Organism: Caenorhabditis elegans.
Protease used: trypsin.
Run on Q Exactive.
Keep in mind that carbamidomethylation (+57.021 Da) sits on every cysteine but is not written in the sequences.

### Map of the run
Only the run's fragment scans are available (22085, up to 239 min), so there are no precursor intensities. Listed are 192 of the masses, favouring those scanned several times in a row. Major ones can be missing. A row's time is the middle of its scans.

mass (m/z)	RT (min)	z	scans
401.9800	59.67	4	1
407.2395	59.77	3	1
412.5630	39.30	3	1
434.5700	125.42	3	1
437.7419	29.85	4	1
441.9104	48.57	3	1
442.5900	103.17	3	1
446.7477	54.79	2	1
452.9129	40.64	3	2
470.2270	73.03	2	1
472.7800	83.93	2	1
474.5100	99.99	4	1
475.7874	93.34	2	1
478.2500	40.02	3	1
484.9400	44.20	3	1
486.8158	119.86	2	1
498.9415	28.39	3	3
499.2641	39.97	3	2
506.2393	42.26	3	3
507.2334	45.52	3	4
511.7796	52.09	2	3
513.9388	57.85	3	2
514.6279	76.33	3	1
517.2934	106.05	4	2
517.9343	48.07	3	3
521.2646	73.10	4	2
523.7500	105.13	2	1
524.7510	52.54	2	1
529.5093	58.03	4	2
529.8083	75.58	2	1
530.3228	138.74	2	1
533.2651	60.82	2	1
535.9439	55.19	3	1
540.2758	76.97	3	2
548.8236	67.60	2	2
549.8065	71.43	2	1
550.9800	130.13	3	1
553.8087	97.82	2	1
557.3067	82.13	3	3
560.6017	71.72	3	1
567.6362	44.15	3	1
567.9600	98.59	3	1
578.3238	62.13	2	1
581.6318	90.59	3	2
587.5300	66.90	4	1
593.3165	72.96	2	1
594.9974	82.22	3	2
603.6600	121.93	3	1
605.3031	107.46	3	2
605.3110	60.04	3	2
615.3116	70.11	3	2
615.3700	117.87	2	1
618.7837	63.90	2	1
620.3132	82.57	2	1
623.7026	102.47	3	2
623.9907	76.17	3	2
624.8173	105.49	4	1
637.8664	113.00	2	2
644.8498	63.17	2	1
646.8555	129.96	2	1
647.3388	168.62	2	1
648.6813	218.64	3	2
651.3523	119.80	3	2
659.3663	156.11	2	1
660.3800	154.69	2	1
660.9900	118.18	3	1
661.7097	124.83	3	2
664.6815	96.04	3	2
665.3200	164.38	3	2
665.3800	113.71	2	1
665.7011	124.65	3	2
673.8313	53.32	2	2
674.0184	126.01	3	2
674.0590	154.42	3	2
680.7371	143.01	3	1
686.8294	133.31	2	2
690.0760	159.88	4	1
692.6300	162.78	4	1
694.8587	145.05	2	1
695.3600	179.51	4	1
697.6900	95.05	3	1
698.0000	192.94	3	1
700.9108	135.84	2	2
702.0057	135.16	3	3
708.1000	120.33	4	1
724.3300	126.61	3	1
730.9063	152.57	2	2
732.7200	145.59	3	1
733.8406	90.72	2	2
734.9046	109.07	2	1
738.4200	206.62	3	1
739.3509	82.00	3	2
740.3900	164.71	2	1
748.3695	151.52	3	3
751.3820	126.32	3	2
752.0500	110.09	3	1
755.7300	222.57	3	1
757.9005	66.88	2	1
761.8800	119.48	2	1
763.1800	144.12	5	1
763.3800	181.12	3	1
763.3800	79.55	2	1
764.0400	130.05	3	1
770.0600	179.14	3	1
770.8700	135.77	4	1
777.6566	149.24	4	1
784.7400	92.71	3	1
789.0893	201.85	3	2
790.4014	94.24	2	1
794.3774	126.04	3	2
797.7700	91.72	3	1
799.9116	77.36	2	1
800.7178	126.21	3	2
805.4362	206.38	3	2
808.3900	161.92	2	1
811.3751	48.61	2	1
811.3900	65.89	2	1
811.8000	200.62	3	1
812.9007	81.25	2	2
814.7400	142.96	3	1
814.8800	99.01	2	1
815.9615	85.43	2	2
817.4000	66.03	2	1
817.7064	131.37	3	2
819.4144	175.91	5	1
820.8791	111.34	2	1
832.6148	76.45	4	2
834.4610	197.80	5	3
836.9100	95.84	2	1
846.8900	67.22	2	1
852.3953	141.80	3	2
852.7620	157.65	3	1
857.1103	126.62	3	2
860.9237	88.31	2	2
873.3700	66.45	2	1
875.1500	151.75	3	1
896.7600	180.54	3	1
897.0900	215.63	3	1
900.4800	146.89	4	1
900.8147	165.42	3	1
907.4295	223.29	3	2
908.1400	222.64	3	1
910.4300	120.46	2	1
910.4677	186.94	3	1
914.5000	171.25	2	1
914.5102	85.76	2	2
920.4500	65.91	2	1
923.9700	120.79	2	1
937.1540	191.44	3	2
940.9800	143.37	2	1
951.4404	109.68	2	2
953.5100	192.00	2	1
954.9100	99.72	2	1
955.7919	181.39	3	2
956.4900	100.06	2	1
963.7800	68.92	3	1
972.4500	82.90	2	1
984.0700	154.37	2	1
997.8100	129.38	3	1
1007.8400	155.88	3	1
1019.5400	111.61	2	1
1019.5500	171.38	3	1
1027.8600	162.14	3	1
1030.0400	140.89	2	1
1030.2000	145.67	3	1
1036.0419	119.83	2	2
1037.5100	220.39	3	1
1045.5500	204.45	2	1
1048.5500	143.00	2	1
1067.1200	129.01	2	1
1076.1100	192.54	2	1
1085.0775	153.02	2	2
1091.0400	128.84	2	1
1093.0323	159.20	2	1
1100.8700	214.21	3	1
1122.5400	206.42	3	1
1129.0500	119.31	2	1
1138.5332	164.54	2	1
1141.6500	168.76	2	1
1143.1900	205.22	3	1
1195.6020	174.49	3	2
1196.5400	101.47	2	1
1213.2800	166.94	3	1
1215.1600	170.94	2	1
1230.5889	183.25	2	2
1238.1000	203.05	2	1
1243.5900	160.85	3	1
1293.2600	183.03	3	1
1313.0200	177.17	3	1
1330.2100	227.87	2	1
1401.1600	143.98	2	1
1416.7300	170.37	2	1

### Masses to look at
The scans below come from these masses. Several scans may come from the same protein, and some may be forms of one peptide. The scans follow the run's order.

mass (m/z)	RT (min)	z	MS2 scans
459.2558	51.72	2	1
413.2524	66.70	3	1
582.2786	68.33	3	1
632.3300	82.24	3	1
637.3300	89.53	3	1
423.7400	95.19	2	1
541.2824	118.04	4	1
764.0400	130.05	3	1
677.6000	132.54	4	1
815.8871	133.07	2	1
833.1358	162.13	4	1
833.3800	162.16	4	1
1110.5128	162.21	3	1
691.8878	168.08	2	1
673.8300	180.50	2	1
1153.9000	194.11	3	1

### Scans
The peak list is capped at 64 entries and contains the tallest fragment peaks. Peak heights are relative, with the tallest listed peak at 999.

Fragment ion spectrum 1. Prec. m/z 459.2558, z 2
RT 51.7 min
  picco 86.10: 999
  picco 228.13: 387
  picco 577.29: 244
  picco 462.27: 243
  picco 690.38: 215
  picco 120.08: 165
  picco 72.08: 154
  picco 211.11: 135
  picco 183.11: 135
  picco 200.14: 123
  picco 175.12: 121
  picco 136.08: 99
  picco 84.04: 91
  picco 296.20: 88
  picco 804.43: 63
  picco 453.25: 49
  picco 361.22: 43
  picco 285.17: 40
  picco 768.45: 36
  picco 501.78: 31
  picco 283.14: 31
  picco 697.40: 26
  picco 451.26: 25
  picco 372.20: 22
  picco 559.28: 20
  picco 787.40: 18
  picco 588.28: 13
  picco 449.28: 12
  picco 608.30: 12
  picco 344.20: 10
Annotation:
* 175.12 = y1 +R
* 361.22 = y3 +SV
* 462.27 = y4 +T
* 577.29 = y5 +D
* 690.38 = y6 +I
* 804.43 = y7 +N
* 228.13 = b2 +LN
* 559.28 = y5-H2O
* 787.40 = y7-NH3
* 211.11 = b2-NH3
* 200.14 = a2
* 72.08 = immonium V
* 86.10 = immonium L/I
Proposed sequence: LNIDTSVR
Posterior probability: 99%
Source protein: Serine carboxypeptidase ctsa-1.1 (ctsa-1.1, P52717)

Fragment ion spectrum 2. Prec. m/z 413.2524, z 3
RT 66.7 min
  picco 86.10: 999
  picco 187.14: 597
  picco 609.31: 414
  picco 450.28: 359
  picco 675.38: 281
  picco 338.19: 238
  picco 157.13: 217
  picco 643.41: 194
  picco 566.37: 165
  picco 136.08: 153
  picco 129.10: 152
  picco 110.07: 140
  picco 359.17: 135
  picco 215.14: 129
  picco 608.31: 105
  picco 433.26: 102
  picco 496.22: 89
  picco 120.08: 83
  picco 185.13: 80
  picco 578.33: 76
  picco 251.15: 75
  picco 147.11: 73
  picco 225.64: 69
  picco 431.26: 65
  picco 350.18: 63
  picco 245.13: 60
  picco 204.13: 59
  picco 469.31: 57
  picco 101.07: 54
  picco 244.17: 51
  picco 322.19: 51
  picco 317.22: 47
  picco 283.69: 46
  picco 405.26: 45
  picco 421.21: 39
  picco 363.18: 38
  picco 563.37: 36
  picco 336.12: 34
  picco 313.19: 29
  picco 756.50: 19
Annotation:
* 147.11 = y1 +K
* 204.13 = y2 +G
* 317.22 = y3 +L
* 431.26 = y4 +N
* 578.33 = y5 +F
* 675.38 = y6 +P
* 338.19 = y6²⁺
* 450.28 = b4
* 225.64 = b4²⁺
* 563.37 = b5 +I
* 129.10 = y1-H2O
* 433.26 = b4-NH3
* 157.13 = internal AI-CO
* 185.13 = internal AI
* 245.13 = internal PF
* 251.15 = internal IH
* 322.19 = internal AIH
* 359.17 = internal PFN
* 86.10 = immonium L/I
* 110.07 = immonium H
* 120.08 = immonium F
Proposed sequence: KAIHIPFNLGK
Posterior probability: 99%
Source protein: Serine carboxypeptidase ctsa-1.1 (ctsa-1.1, P52717)

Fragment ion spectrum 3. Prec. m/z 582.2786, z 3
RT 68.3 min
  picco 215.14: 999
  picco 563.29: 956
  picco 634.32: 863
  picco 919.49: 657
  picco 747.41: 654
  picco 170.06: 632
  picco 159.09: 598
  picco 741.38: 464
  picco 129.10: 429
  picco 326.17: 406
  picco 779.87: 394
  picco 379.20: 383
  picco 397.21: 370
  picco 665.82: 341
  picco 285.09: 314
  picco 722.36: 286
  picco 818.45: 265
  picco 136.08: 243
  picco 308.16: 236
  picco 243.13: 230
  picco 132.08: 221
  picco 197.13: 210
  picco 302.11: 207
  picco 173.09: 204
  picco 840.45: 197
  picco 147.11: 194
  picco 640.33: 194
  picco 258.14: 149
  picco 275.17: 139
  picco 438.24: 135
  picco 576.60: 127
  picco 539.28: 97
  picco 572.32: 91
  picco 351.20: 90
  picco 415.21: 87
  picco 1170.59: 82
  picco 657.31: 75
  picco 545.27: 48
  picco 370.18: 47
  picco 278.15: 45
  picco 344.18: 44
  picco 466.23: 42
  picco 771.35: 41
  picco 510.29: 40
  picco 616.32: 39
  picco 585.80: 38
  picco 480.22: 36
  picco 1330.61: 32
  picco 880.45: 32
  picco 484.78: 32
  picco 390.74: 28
Annotation:
* 147.11 = y1 +K
* 275.17 = y2 +Q
* 438.24 = y3 +Y
* 539.28 = y4 +T
* 640.33 = y5 +T
* 741.38 = y6 +T
* 840.45 = y7 +V
* 484.78 = y8²⁺ +K
* 1170.59 = y10 +SD
* 585.80 = y10²⁺
* 665.82 = y11²⁺ +C
* 722.36 = y12²⁺ +I
* 779.87 = y13²⁺ +D
* 302.11 = b2 +WD
* 129.10 = y1-H2O
* 258.14 = y2-NH3
* 657.31 = y11-NH3²⁺
* 771.35 = y13-NH3²⁺
* 576.60 = precursor-NH3³⁺
* 136.08 = immonium Y
* 159.09 = immonium W
Proposed sequence: WDICSDKVTTTYQK
Posterior probability: 99%
Source protein: Serine carboxypeptidase ctsa-1.1 (ctsa-1.1, P52717)
Likely also present: EITALAPSTMK, 2+, precursor 581.31. Ions: b2 243.13, y2 278.15, b3 344.18, y3 379.20, y4 466.23, y5 563.29, y6 634.32, y7 747.41, y9 919.49

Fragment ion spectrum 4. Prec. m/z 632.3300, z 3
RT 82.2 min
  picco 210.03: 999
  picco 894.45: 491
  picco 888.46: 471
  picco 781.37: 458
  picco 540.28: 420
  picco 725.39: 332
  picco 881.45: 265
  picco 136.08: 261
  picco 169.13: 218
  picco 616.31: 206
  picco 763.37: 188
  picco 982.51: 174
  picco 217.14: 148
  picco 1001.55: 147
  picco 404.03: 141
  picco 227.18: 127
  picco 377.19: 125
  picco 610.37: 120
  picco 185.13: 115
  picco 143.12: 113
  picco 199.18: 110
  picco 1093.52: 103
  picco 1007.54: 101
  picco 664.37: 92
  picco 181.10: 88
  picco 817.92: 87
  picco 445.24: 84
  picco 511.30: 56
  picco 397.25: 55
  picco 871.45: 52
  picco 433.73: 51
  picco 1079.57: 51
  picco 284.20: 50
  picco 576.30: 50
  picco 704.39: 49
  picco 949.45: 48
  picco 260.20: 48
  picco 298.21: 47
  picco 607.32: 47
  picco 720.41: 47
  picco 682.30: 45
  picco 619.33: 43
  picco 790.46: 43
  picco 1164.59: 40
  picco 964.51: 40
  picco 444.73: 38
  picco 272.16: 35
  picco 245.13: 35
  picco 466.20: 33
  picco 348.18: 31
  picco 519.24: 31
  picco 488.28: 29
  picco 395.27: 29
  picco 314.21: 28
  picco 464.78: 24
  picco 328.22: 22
Annotation:
* 260.20 = y2 +LK
* 397.25 = y3 +H
* 511.30 = y4 +N
* 610.37 = y5 +V
* 725.39 = y6 +D
* 888.46 = y7 +Y
* 444.73 = y7²⁺
* 1001.55 = y8 +I
* 704.39 = y12²⁺
* 245.13 = b2 +LM
* 682.30 = b6
* 781.37 = b7 +V
* 894.45 = b8 +I
* 1007.54 = b9 +I
* 217.14 = a2
* 136.08 = immonium Y
Proposed sequence: LMQDHGVIIYDVNHLK
Posterior probability: 99%
Source protein: START domain-containing protein (C29F5.1, Q18310)

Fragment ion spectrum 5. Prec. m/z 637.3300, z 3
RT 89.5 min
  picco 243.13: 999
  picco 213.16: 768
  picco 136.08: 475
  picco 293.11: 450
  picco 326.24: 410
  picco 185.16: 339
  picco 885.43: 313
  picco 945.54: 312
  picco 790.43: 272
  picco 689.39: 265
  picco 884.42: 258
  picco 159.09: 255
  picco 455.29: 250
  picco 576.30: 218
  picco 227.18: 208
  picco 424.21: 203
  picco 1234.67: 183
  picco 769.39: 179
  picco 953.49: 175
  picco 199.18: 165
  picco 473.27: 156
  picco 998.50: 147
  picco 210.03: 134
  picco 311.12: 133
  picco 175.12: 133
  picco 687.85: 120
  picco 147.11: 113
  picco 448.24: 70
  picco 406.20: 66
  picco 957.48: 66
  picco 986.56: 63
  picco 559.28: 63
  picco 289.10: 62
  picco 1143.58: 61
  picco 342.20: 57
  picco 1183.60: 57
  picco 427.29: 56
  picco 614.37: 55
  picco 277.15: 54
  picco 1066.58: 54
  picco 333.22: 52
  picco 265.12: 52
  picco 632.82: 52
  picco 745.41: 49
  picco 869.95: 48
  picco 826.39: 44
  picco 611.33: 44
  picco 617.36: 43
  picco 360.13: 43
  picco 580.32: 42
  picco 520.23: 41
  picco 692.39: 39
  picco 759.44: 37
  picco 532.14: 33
Annotation:
* 147.11 = y1 +K
* 333.22 = y3 +VS
* 448.24 = y4 +D
* 576.30 = y5 +Q
* 689.39 = y6 +L
* 790.43 = y7 +T
* 953.49 = y8 +Y
* 1066.58 = y9 +I
* 1234.67 = y11 +PA
* 869.95 = y16²⁺
* 957.48 = b10
* 559.28 = y5-NH3
* 826.39 = b9-H2O
* 136.08 = immonium Y
Proposed sequence: GNGDFGKPAIYTLQDVSK
Posterior probability: 99%
Source protein: START domain-containing protein (C29F5.1, Q18310)

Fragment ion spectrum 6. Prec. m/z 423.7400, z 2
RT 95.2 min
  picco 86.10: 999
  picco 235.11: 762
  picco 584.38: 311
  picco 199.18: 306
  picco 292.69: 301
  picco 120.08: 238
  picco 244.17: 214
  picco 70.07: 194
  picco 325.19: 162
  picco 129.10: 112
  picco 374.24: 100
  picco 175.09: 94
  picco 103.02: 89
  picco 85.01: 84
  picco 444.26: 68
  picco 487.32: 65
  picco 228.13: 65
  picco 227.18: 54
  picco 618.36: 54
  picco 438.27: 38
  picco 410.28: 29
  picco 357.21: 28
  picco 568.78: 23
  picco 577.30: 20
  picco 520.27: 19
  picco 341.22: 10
Annotation:
* 374.24 = y3 +NLK
* 487.32 = y4 +I
* 244.17 = y4²⁺
* 584.38 = y5 +P
* 292.69 = y5²⁺
* 129.10 = y1-H2O
* 357.21 = y3-NH3
* 235.11 = a2
* 228.13 = internal IN
* 325.19 = internal PIN
* 341.22 = internal INL
* 438.27 = internal PINL
* 70.07 = immonium P
* 86.10 = immonium L/I
* 120.08 = immonium F
Proposed sequence: DFPINLK
Posterior probability: 90%
Source protein: Serine carboxypeptidase ctsa-1.1 (ctsa-1.1, P52717)

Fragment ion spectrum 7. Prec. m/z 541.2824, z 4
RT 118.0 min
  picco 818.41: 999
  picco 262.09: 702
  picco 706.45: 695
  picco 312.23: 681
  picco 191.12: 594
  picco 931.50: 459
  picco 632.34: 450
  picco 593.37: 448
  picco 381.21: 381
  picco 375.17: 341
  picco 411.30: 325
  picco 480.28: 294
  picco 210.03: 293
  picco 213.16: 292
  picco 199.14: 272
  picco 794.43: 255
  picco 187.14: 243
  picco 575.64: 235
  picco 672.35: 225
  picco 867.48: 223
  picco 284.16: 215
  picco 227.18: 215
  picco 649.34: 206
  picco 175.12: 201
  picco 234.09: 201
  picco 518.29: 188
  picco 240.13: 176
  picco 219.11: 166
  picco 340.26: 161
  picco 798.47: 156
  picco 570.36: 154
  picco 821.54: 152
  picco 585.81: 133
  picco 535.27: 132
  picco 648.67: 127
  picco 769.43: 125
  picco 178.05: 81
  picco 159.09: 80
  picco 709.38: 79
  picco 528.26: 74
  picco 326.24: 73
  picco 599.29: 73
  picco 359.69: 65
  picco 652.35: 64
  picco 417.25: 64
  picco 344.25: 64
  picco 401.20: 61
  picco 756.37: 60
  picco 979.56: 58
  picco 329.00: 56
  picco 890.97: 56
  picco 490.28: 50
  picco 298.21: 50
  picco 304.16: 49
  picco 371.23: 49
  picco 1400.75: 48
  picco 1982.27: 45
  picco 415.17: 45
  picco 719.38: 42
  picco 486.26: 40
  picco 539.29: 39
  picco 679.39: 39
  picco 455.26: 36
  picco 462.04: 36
Annotation:
* 175.12 = y1 +R
* 304.16 = y2 +E
* 417.25 = y3 +L
* 518.29 = y4 +T
* 632.34 = y5 +N
* 818.41 = y6 +W
* 931.50 = y7 +I
* 890.97 = y15²⁺
* 648.67 = y16³⁺ +Y
* 672.35 = y17³⁺ +A
* 219.11 = b2 +FA
* 401.20 = y6-NH3²⁺
* 585.81 = y9-H2O²⁺
* 191.12 = a2
* 371.23 = internal EKI
* 415.17 = internal YGHG
* 486.26 = internal IDEK
* 159.09 = immonium W
Proposed sequence: FAYGHGLIDEKIWNTLER
Posterior probability: 99%
Source protein: Serine carboxypeptidase ctsa-1.1 (ctsa-1.1, P52717)

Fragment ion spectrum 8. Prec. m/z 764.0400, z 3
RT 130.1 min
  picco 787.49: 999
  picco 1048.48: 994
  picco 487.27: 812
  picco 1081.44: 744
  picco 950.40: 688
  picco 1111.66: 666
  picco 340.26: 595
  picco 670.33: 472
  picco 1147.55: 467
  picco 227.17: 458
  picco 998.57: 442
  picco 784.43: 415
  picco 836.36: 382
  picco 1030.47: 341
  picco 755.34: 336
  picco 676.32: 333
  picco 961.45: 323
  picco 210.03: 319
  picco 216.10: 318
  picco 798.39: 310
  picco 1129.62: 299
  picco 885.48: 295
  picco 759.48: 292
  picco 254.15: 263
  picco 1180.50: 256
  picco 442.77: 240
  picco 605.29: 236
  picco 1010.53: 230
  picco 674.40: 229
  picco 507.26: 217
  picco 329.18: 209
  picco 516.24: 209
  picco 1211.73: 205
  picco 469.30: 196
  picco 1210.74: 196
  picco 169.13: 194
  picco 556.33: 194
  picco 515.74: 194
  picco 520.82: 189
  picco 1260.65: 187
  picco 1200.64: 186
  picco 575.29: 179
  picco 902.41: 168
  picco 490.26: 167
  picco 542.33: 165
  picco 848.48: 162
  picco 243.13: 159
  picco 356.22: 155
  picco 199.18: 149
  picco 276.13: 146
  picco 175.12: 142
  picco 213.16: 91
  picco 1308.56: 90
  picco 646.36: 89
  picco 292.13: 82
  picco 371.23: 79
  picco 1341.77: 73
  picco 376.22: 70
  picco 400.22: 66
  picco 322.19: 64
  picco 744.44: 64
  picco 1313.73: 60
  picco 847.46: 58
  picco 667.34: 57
Annotation:
* 175.12 = y1 +R
* 322.19 = y2 +F
* 507.26 = y4 +GQ
* 670.33 = y5 +Y
* 798.39 = y6 +Q
* 961.45 = y7 +Y
* 1048.48 = y8 +S
* 1147.55 = y9 +V
* 1260.65 = y10 +L
* 755.34 = b8
* 902.41 = b9 +F
* 1030.47 = b10 +Q
* 515.74 = b10²⁺
* 516.24 = b10²⁺+i
Proposed sequence: GAHSTGPFFQLVSYQYGQFR
Posterior probability: 99%
Source protein: START domain-containing protein (C29F5.1, Q18310)

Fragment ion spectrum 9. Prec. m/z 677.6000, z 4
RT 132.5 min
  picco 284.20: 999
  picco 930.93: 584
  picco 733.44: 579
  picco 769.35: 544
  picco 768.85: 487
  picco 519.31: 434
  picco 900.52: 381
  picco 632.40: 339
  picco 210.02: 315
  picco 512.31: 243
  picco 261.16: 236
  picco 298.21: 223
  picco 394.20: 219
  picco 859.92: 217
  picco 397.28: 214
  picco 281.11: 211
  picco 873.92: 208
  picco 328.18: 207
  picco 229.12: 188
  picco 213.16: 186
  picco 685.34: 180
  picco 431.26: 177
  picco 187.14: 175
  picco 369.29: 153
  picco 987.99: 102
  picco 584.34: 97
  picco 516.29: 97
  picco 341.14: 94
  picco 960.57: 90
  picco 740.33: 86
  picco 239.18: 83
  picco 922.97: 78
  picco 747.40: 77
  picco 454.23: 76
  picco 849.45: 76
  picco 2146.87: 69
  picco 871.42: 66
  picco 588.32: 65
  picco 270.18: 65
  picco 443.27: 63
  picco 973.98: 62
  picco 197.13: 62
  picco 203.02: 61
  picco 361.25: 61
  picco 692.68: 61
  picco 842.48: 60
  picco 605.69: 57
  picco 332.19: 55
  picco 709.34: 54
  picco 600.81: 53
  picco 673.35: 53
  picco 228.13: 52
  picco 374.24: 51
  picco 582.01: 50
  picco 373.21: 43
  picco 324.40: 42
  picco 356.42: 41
Annotation:
* 361.25 = y3 +LTK
* 519.31 = y5 +SA
* 632.40 = y6 +L
* 733.44 = y7 +T
* 960.57 = y10 +GGL
* 685.34 = b6
* 871.42 = b7 +W
* 740.33 = b13²⁺
* 768.85 = b14²⁺ +G
* 873.92 = b16²⁺ +PI
* 930.93 = b18²⁺ +GG
* 443.27 = y9-H2O²⁺
* 228.13 = internal GVA
* 373.21 = internal TLSA
* 769.35 = b14²⁺+i
Proposed sequence: KPGECLWEGVAHDGPIGGLTLSALTK via the M+1 peak
Posterior probability: 90%
Source protein: WD_REPEATS_REGION domain-containing protein (pwp-1, Q9NAQ2)

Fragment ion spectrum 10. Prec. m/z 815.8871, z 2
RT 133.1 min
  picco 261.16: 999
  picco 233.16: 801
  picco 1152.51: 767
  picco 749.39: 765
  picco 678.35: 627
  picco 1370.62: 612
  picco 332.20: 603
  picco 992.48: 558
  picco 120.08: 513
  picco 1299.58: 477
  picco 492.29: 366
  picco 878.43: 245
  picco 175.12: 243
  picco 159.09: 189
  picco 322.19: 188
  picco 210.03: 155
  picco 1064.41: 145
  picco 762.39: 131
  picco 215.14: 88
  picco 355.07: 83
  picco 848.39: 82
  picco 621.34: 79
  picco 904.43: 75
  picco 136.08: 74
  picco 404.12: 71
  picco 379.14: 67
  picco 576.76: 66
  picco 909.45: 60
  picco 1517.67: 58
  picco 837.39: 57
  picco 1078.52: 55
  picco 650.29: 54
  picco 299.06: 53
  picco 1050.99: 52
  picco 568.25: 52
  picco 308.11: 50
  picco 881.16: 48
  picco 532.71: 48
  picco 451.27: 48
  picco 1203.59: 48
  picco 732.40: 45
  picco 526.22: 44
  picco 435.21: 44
Annotation:
* 175.12 = y1 +R
* 322.19 = y2 +F
* 492.29 = y4 +GL
* 621.34 = y5 +E
* 678.35 = y6 +G
* 749.39 = y7 +A
* 878.43 = y8 +E
* 992.48 = y9 +N
* 1152.51 = y10 +C
* 576.76 = y10²⁺
* 1299.58 = y11 +F
* 650.29 = y11²⁺
* 1370.62 = y12 +A
* 1517.67 = y13 +F
* 261.16 = b2 +IF
* 332.20 = b3 +A
* 568.25 = y10-NH3²⁺
* 233.16 = a2
* 308.11 = internal FC
* 379.14 = internal AFC
* 404.12 = internal CNE
* 120.08 = immonium F
Proposed sequence: IFAFCNEAGEGLFR
Posterior probability: 99%
Source protein: START domain-containing protein (C29F5.1, Q18310)

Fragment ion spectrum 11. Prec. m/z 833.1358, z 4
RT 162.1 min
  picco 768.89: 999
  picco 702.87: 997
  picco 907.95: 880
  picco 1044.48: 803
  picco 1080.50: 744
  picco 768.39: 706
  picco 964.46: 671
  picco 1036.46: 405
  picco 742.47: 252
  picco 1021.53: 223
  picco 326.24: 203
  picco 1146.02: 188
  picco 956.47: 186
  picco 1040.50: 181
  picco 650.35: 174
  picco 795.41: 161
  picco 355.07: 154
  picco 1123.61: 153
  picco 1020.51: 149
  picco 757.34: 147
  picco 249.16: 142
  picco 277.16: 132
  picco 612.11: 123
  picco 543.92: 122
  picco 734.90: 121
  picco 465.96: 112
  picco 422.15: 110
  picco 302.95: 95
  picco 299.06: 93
Annotation:
* 742.47 = y6
* 702.87 = y12²⁺
* 768.39 = y13²⁺ +M
* 964.46 = y16²⁺ +NFM
* 1044.48 = y17²⁺ +C
* 326.24 = b3 +VLL
* 1040.50 = b9
* 249.16 = internal LY-CO
* 277.16 = internal LY
* 422.15 = internal CNF
* 768.89 = y13²⁺+i
Proposed sequence: VLLYYGDTDMACNFMMGQQFSDQLGLRR
Posterior probability: 90%
Source protein: Serine carboxypeptidase ctsa-1.1 (ctsa-1.1, P52717)

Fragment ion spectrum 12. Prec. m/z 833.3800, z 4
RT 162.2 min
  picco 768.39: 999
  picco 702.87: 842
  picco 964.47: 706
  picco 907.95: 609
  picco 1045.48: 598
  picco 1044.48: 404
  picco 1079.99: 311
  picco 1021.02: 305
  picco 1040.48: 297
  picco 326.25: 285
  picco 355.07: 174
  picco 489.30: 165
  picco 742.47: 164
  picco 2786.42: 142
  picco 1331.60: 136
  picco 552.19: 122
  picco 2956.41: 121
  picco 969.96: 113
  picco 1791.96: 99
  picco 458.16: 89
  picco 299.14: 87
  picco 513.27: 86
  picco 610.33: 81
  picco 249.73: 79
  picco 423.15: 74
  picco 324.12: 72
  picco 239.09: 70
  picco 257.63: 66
Annotation:
* 742.47 = y6
* 610.33 = y10²⁺
* 702.87 = y12²⁺ +GQ
* 768.39 = y13²⁺ +M
* 964.47 = y16²⁺ +NFM
* 1044.48 = y17²⁺ +C
* 1079.99 = y18²⁺ +A
* 326.25 = b3 +VLL
* 489.30 = b4 +Y
* 1040.48 = b9
Proposed sequence: VLLYYGDTDMACNFMMGQQFSDQLGLRR via the M+1 peak
Posterior probability: 90%
Source protein: Serine carboxypeptidase ctsa-1.1 (ctsa-1.1, P52717)

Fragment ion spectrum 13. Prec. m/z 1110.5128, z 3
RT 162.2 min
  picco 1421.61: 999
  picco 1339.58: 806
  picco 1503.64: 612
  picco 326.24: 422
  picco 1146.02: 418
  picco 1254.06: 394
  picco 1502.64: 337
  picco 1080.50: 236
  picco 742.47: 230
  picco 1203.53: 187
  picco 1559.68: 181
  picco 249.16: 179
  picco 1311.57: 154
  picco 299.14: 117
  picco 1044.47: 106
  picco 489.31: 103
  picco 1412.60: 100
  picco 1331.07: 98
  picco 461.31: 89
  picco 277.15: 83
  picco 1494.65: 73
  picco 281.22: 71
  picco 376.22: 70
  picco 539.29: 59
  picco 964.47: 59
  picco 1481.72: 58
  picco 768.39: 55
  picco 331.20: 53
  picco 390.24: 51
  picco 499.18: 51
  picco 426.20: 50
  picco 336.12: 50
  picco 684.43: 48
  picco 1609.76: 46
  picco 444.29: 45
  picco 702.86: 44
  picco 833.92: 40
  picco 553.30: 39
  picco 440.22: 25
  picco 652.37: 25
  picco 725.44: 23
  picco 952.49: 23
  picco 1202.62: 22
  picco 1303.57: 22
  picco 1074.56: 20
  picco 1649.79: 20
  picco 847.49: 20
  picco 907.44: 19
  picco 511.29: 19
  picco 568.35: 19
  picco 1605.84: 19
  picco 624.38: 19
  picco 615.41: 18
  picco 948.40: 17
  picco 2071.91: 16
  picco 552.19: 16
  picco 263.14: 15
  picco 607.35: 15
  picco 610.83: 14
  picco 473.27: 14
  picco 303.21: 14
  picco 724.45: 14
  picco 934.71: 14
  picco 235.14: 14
The same neutral mass as scan 11, in a different charge state and at about the same time. Shared peaks include that scan's b3, y6, y12²⁺, y13²⁺, y16²⁺ and y17²⁺.
Annotation:
* 742.47 = y6
* 702.86 = y12²⁺
* 768.39 = y13²⁺ +M
* 833.92 = y14²⁺ +M
* 907.44 = y15²⁺ +F
* 964.47 = y16²⁺ +N
* 1044.47 = y17²⁺ +C
* 1339.58 = y23²⁺
* 1502.64 = y25²⁺ +YY
* 326.24 = b3 +VLL
* 489.31 = b4 +Y
* 652.37 = b5 +Y
* 725.44 = y6-NH3
* 1074.56 = y9-NH3
* 1202.62 = y10-NH3
* 1649.79 = y14-NH3
* 1331.07 = y23-NH3²⁺
* 1412.60 = y24-NH3²⁺
* 461.31 = a4
* 336.12 = internal YGD
* 390.24 = internal LLY
* 440.22 = internal LYY
* 499.18 = internal YYGD
* 553.30 = internal LLYY
Proposed sequence: VLLYYGDTDMACNFMMGQQFSDQLGLRR
Posterior probability: 90%
Source protein: Serine carboxypeptidase ctsa-1.1 (ctsa-1.1, P52717)

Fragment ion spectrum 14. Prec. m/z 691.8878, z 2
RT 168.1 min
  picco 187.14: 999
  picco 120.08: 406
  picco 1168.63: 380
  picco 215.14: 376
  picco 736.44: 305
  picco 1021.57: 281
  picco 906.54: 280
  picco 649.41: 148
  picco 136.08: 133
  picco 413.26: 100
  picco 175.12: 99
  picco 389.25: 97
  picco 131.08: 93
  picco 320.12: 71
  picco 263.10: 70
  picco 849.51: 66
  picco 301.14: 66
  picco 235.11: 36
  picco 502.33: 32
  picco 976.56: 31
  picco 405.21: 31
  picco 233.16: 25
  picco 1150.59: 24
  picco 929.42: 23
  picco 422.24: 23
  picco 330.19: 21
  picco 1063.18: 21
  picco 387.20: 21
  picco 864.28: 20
Annotation:
* 175.12 = y1 +R
* 389.25 = y3 +TI
* 502.33 = y4 +I
* 649.41 = y5 +F
* 736.44 = y6 +S
* 849.51 = y7 +L
* 906.54 = y8 +G
* 1021.57 = y9 +D
* 1168.63 = y10 +F
* 215.14 = b2 +TL
* 187.14 = a2
* 235.11 = internal SF
* 263.10 = internal FD
* 320.12 = internal FDG
* 405.21 = internal GLSF
* 120.08 = immonium F
Proposed sequence: TLFDGLSFITIR
Posterior probability: 99%
Source protein: Serine carboxypeptidase ctsa-1.1 (ctsa-1.1, P52717)

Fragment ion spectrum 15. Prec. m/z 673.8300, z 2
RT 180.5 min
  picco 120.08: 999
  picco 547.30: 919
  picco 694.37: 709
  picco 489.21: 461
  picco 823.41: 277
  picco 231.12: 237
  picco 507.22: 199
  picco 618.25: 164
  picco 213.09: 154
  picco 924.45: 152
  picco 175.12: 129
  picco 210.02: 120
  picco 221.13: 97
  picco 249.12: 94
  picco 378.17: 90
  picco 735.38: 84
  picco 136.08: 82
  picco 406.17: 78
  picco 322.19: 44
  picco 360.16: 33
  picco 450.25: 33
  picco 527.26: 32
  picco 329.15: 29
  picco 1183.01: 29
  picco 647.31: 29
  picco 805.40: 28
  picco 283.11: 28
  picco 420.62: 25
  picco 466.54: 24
Annotation:
* 175.12 = y1 +R
* 322.19 = y2 +F
* 450.25 = y3 +Q
* 547.30 = y4 +P
* 694.37 = y5 +F
* 823.41 = y6 +E
* 924.45 = y7 +T
* 805.40 = y6-H2O
* 527.26 = y8-H2O²⁺
* 406.17 = b3-NH3
* 507.22 = b4-NH3
* 221.13 = internal FT-CO
* 249.12 = internal FT
* 120.08 = immonium F
Proposed sequence: QFFTEFPQFR
Posterior probability: 99%
Source protein: Serine carboxypeptidase ctsa-1.1 (ctsa-1.1, P52717)

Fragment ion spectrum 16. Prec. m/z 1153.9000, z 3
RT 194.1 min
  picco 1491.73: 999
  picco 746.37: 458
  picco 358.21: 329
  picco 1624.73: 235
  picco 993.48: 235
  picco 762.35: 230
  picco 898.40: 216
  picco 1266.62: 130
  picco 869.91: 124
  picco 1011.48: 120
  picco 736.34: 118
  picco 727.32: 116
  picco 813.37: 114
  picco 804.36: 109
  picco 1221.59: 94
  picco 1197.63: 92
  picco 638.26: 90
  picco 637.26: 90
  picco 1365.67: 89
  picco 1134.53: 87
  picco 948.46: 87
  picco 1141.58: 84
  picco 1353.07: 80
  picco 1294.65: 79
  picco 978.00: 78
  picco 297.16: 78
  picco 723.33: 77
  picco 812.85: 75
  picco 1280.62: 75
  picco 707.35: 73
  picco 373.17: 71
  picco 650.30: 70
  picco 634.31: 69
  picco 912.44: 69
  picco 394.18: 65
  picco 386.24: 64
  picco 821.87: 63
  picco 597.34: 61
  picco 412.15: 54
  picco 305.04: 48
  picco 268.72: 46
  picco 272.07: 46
Annotation:
* 358.21 = y4
* 707.35 = y6 +YW
* 1266.62 = y11
* 1491.73 = y14 +PGA
* 746.37 = y14²⁺
* 898.40 = b7
* 1011.48 = b8 +L
* 993.48 = b8-H2O
* 1624.73 = b14-H2O
Proposed sequence: IGSYQWYLNDETATILVPGAPVESFYWPGGK via the M+1 peak
Posterior probability: 60%
Other contenders: something else, probability 40%
Source protein: START domain-containing protein (C29F5.1, Q18310), if the peptide is right

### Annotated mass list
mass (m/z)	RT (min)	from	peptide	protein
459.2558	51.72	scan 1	LNIDTSVR	ctsa-1.1
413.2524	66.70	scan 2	KAIHIPFNLGK	ctsa-1.1
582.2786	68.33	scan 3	WDICSDKVTTTYQK	ctsa-1.1
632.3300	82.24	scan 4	LMQDHGVIIYDVNHLK	C29F5.1
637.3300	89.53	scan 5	GNGDFGKPAIYTLQDVSK	C29F5.1
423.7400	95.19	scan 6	DFPINLK	ctsa-1.1
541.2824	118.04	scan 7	FAYGHGLIDEKIWNTLER	ctsa-1.1
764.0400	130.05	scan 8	GAHSTGPFFQLVSYQYGQFR	C29F5.1
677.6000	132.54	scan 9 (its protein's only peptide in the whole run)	KPGECLWEGVAHDGPIGGLTLSALTK via the M+1 peak	pwp-1 (rests on one peptide)
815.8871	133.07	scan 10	IFAFCNEAGEGLFR	C29F5.1
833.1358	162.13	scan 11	VLLYYGDTDMACNFMMGQQFSDQLGLRR	ctsa-1.1
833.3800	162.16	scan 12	VLLYYGDTDMACNFMMGQQFSDQLGLRR via the M+1 peak	ctsa-1.1
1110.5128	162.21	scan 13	VLLYYGDTDMACNFMMGQQFSDQLGLRR	ctsa-1.1
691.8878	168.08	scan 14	TLFDGLSFITIR	ctsa-1.1
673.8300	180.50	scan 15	QFFTEFPQFR	ctsa-1.1
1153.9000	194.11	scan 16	IGSYQWYLNDETATILVPGAPVESFYWPGGK via the M+1 peak (uncertain)	C29F5.1, if the peptide is right

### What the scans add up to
- Scans 1, 2, 3, 6, 7, 11, 12, 13, 14 and 15: 8 peptides of Serine carboxypeptidase ctsa-1.1 (ctsa-1.1, P52717). These scans cover residues 143-152, 181-187, 200-225, 343-367, 386-413 and 431-442 of its 469 residues.
- Scans 4, 5, 8 and 10: 4 peptides of START domain-containing protein (C29F5.1, Q18310). These scans cover residues 71-86, 127-140, 181-200 and 289-306 of its 383 residues. Scan 16 may belong here too.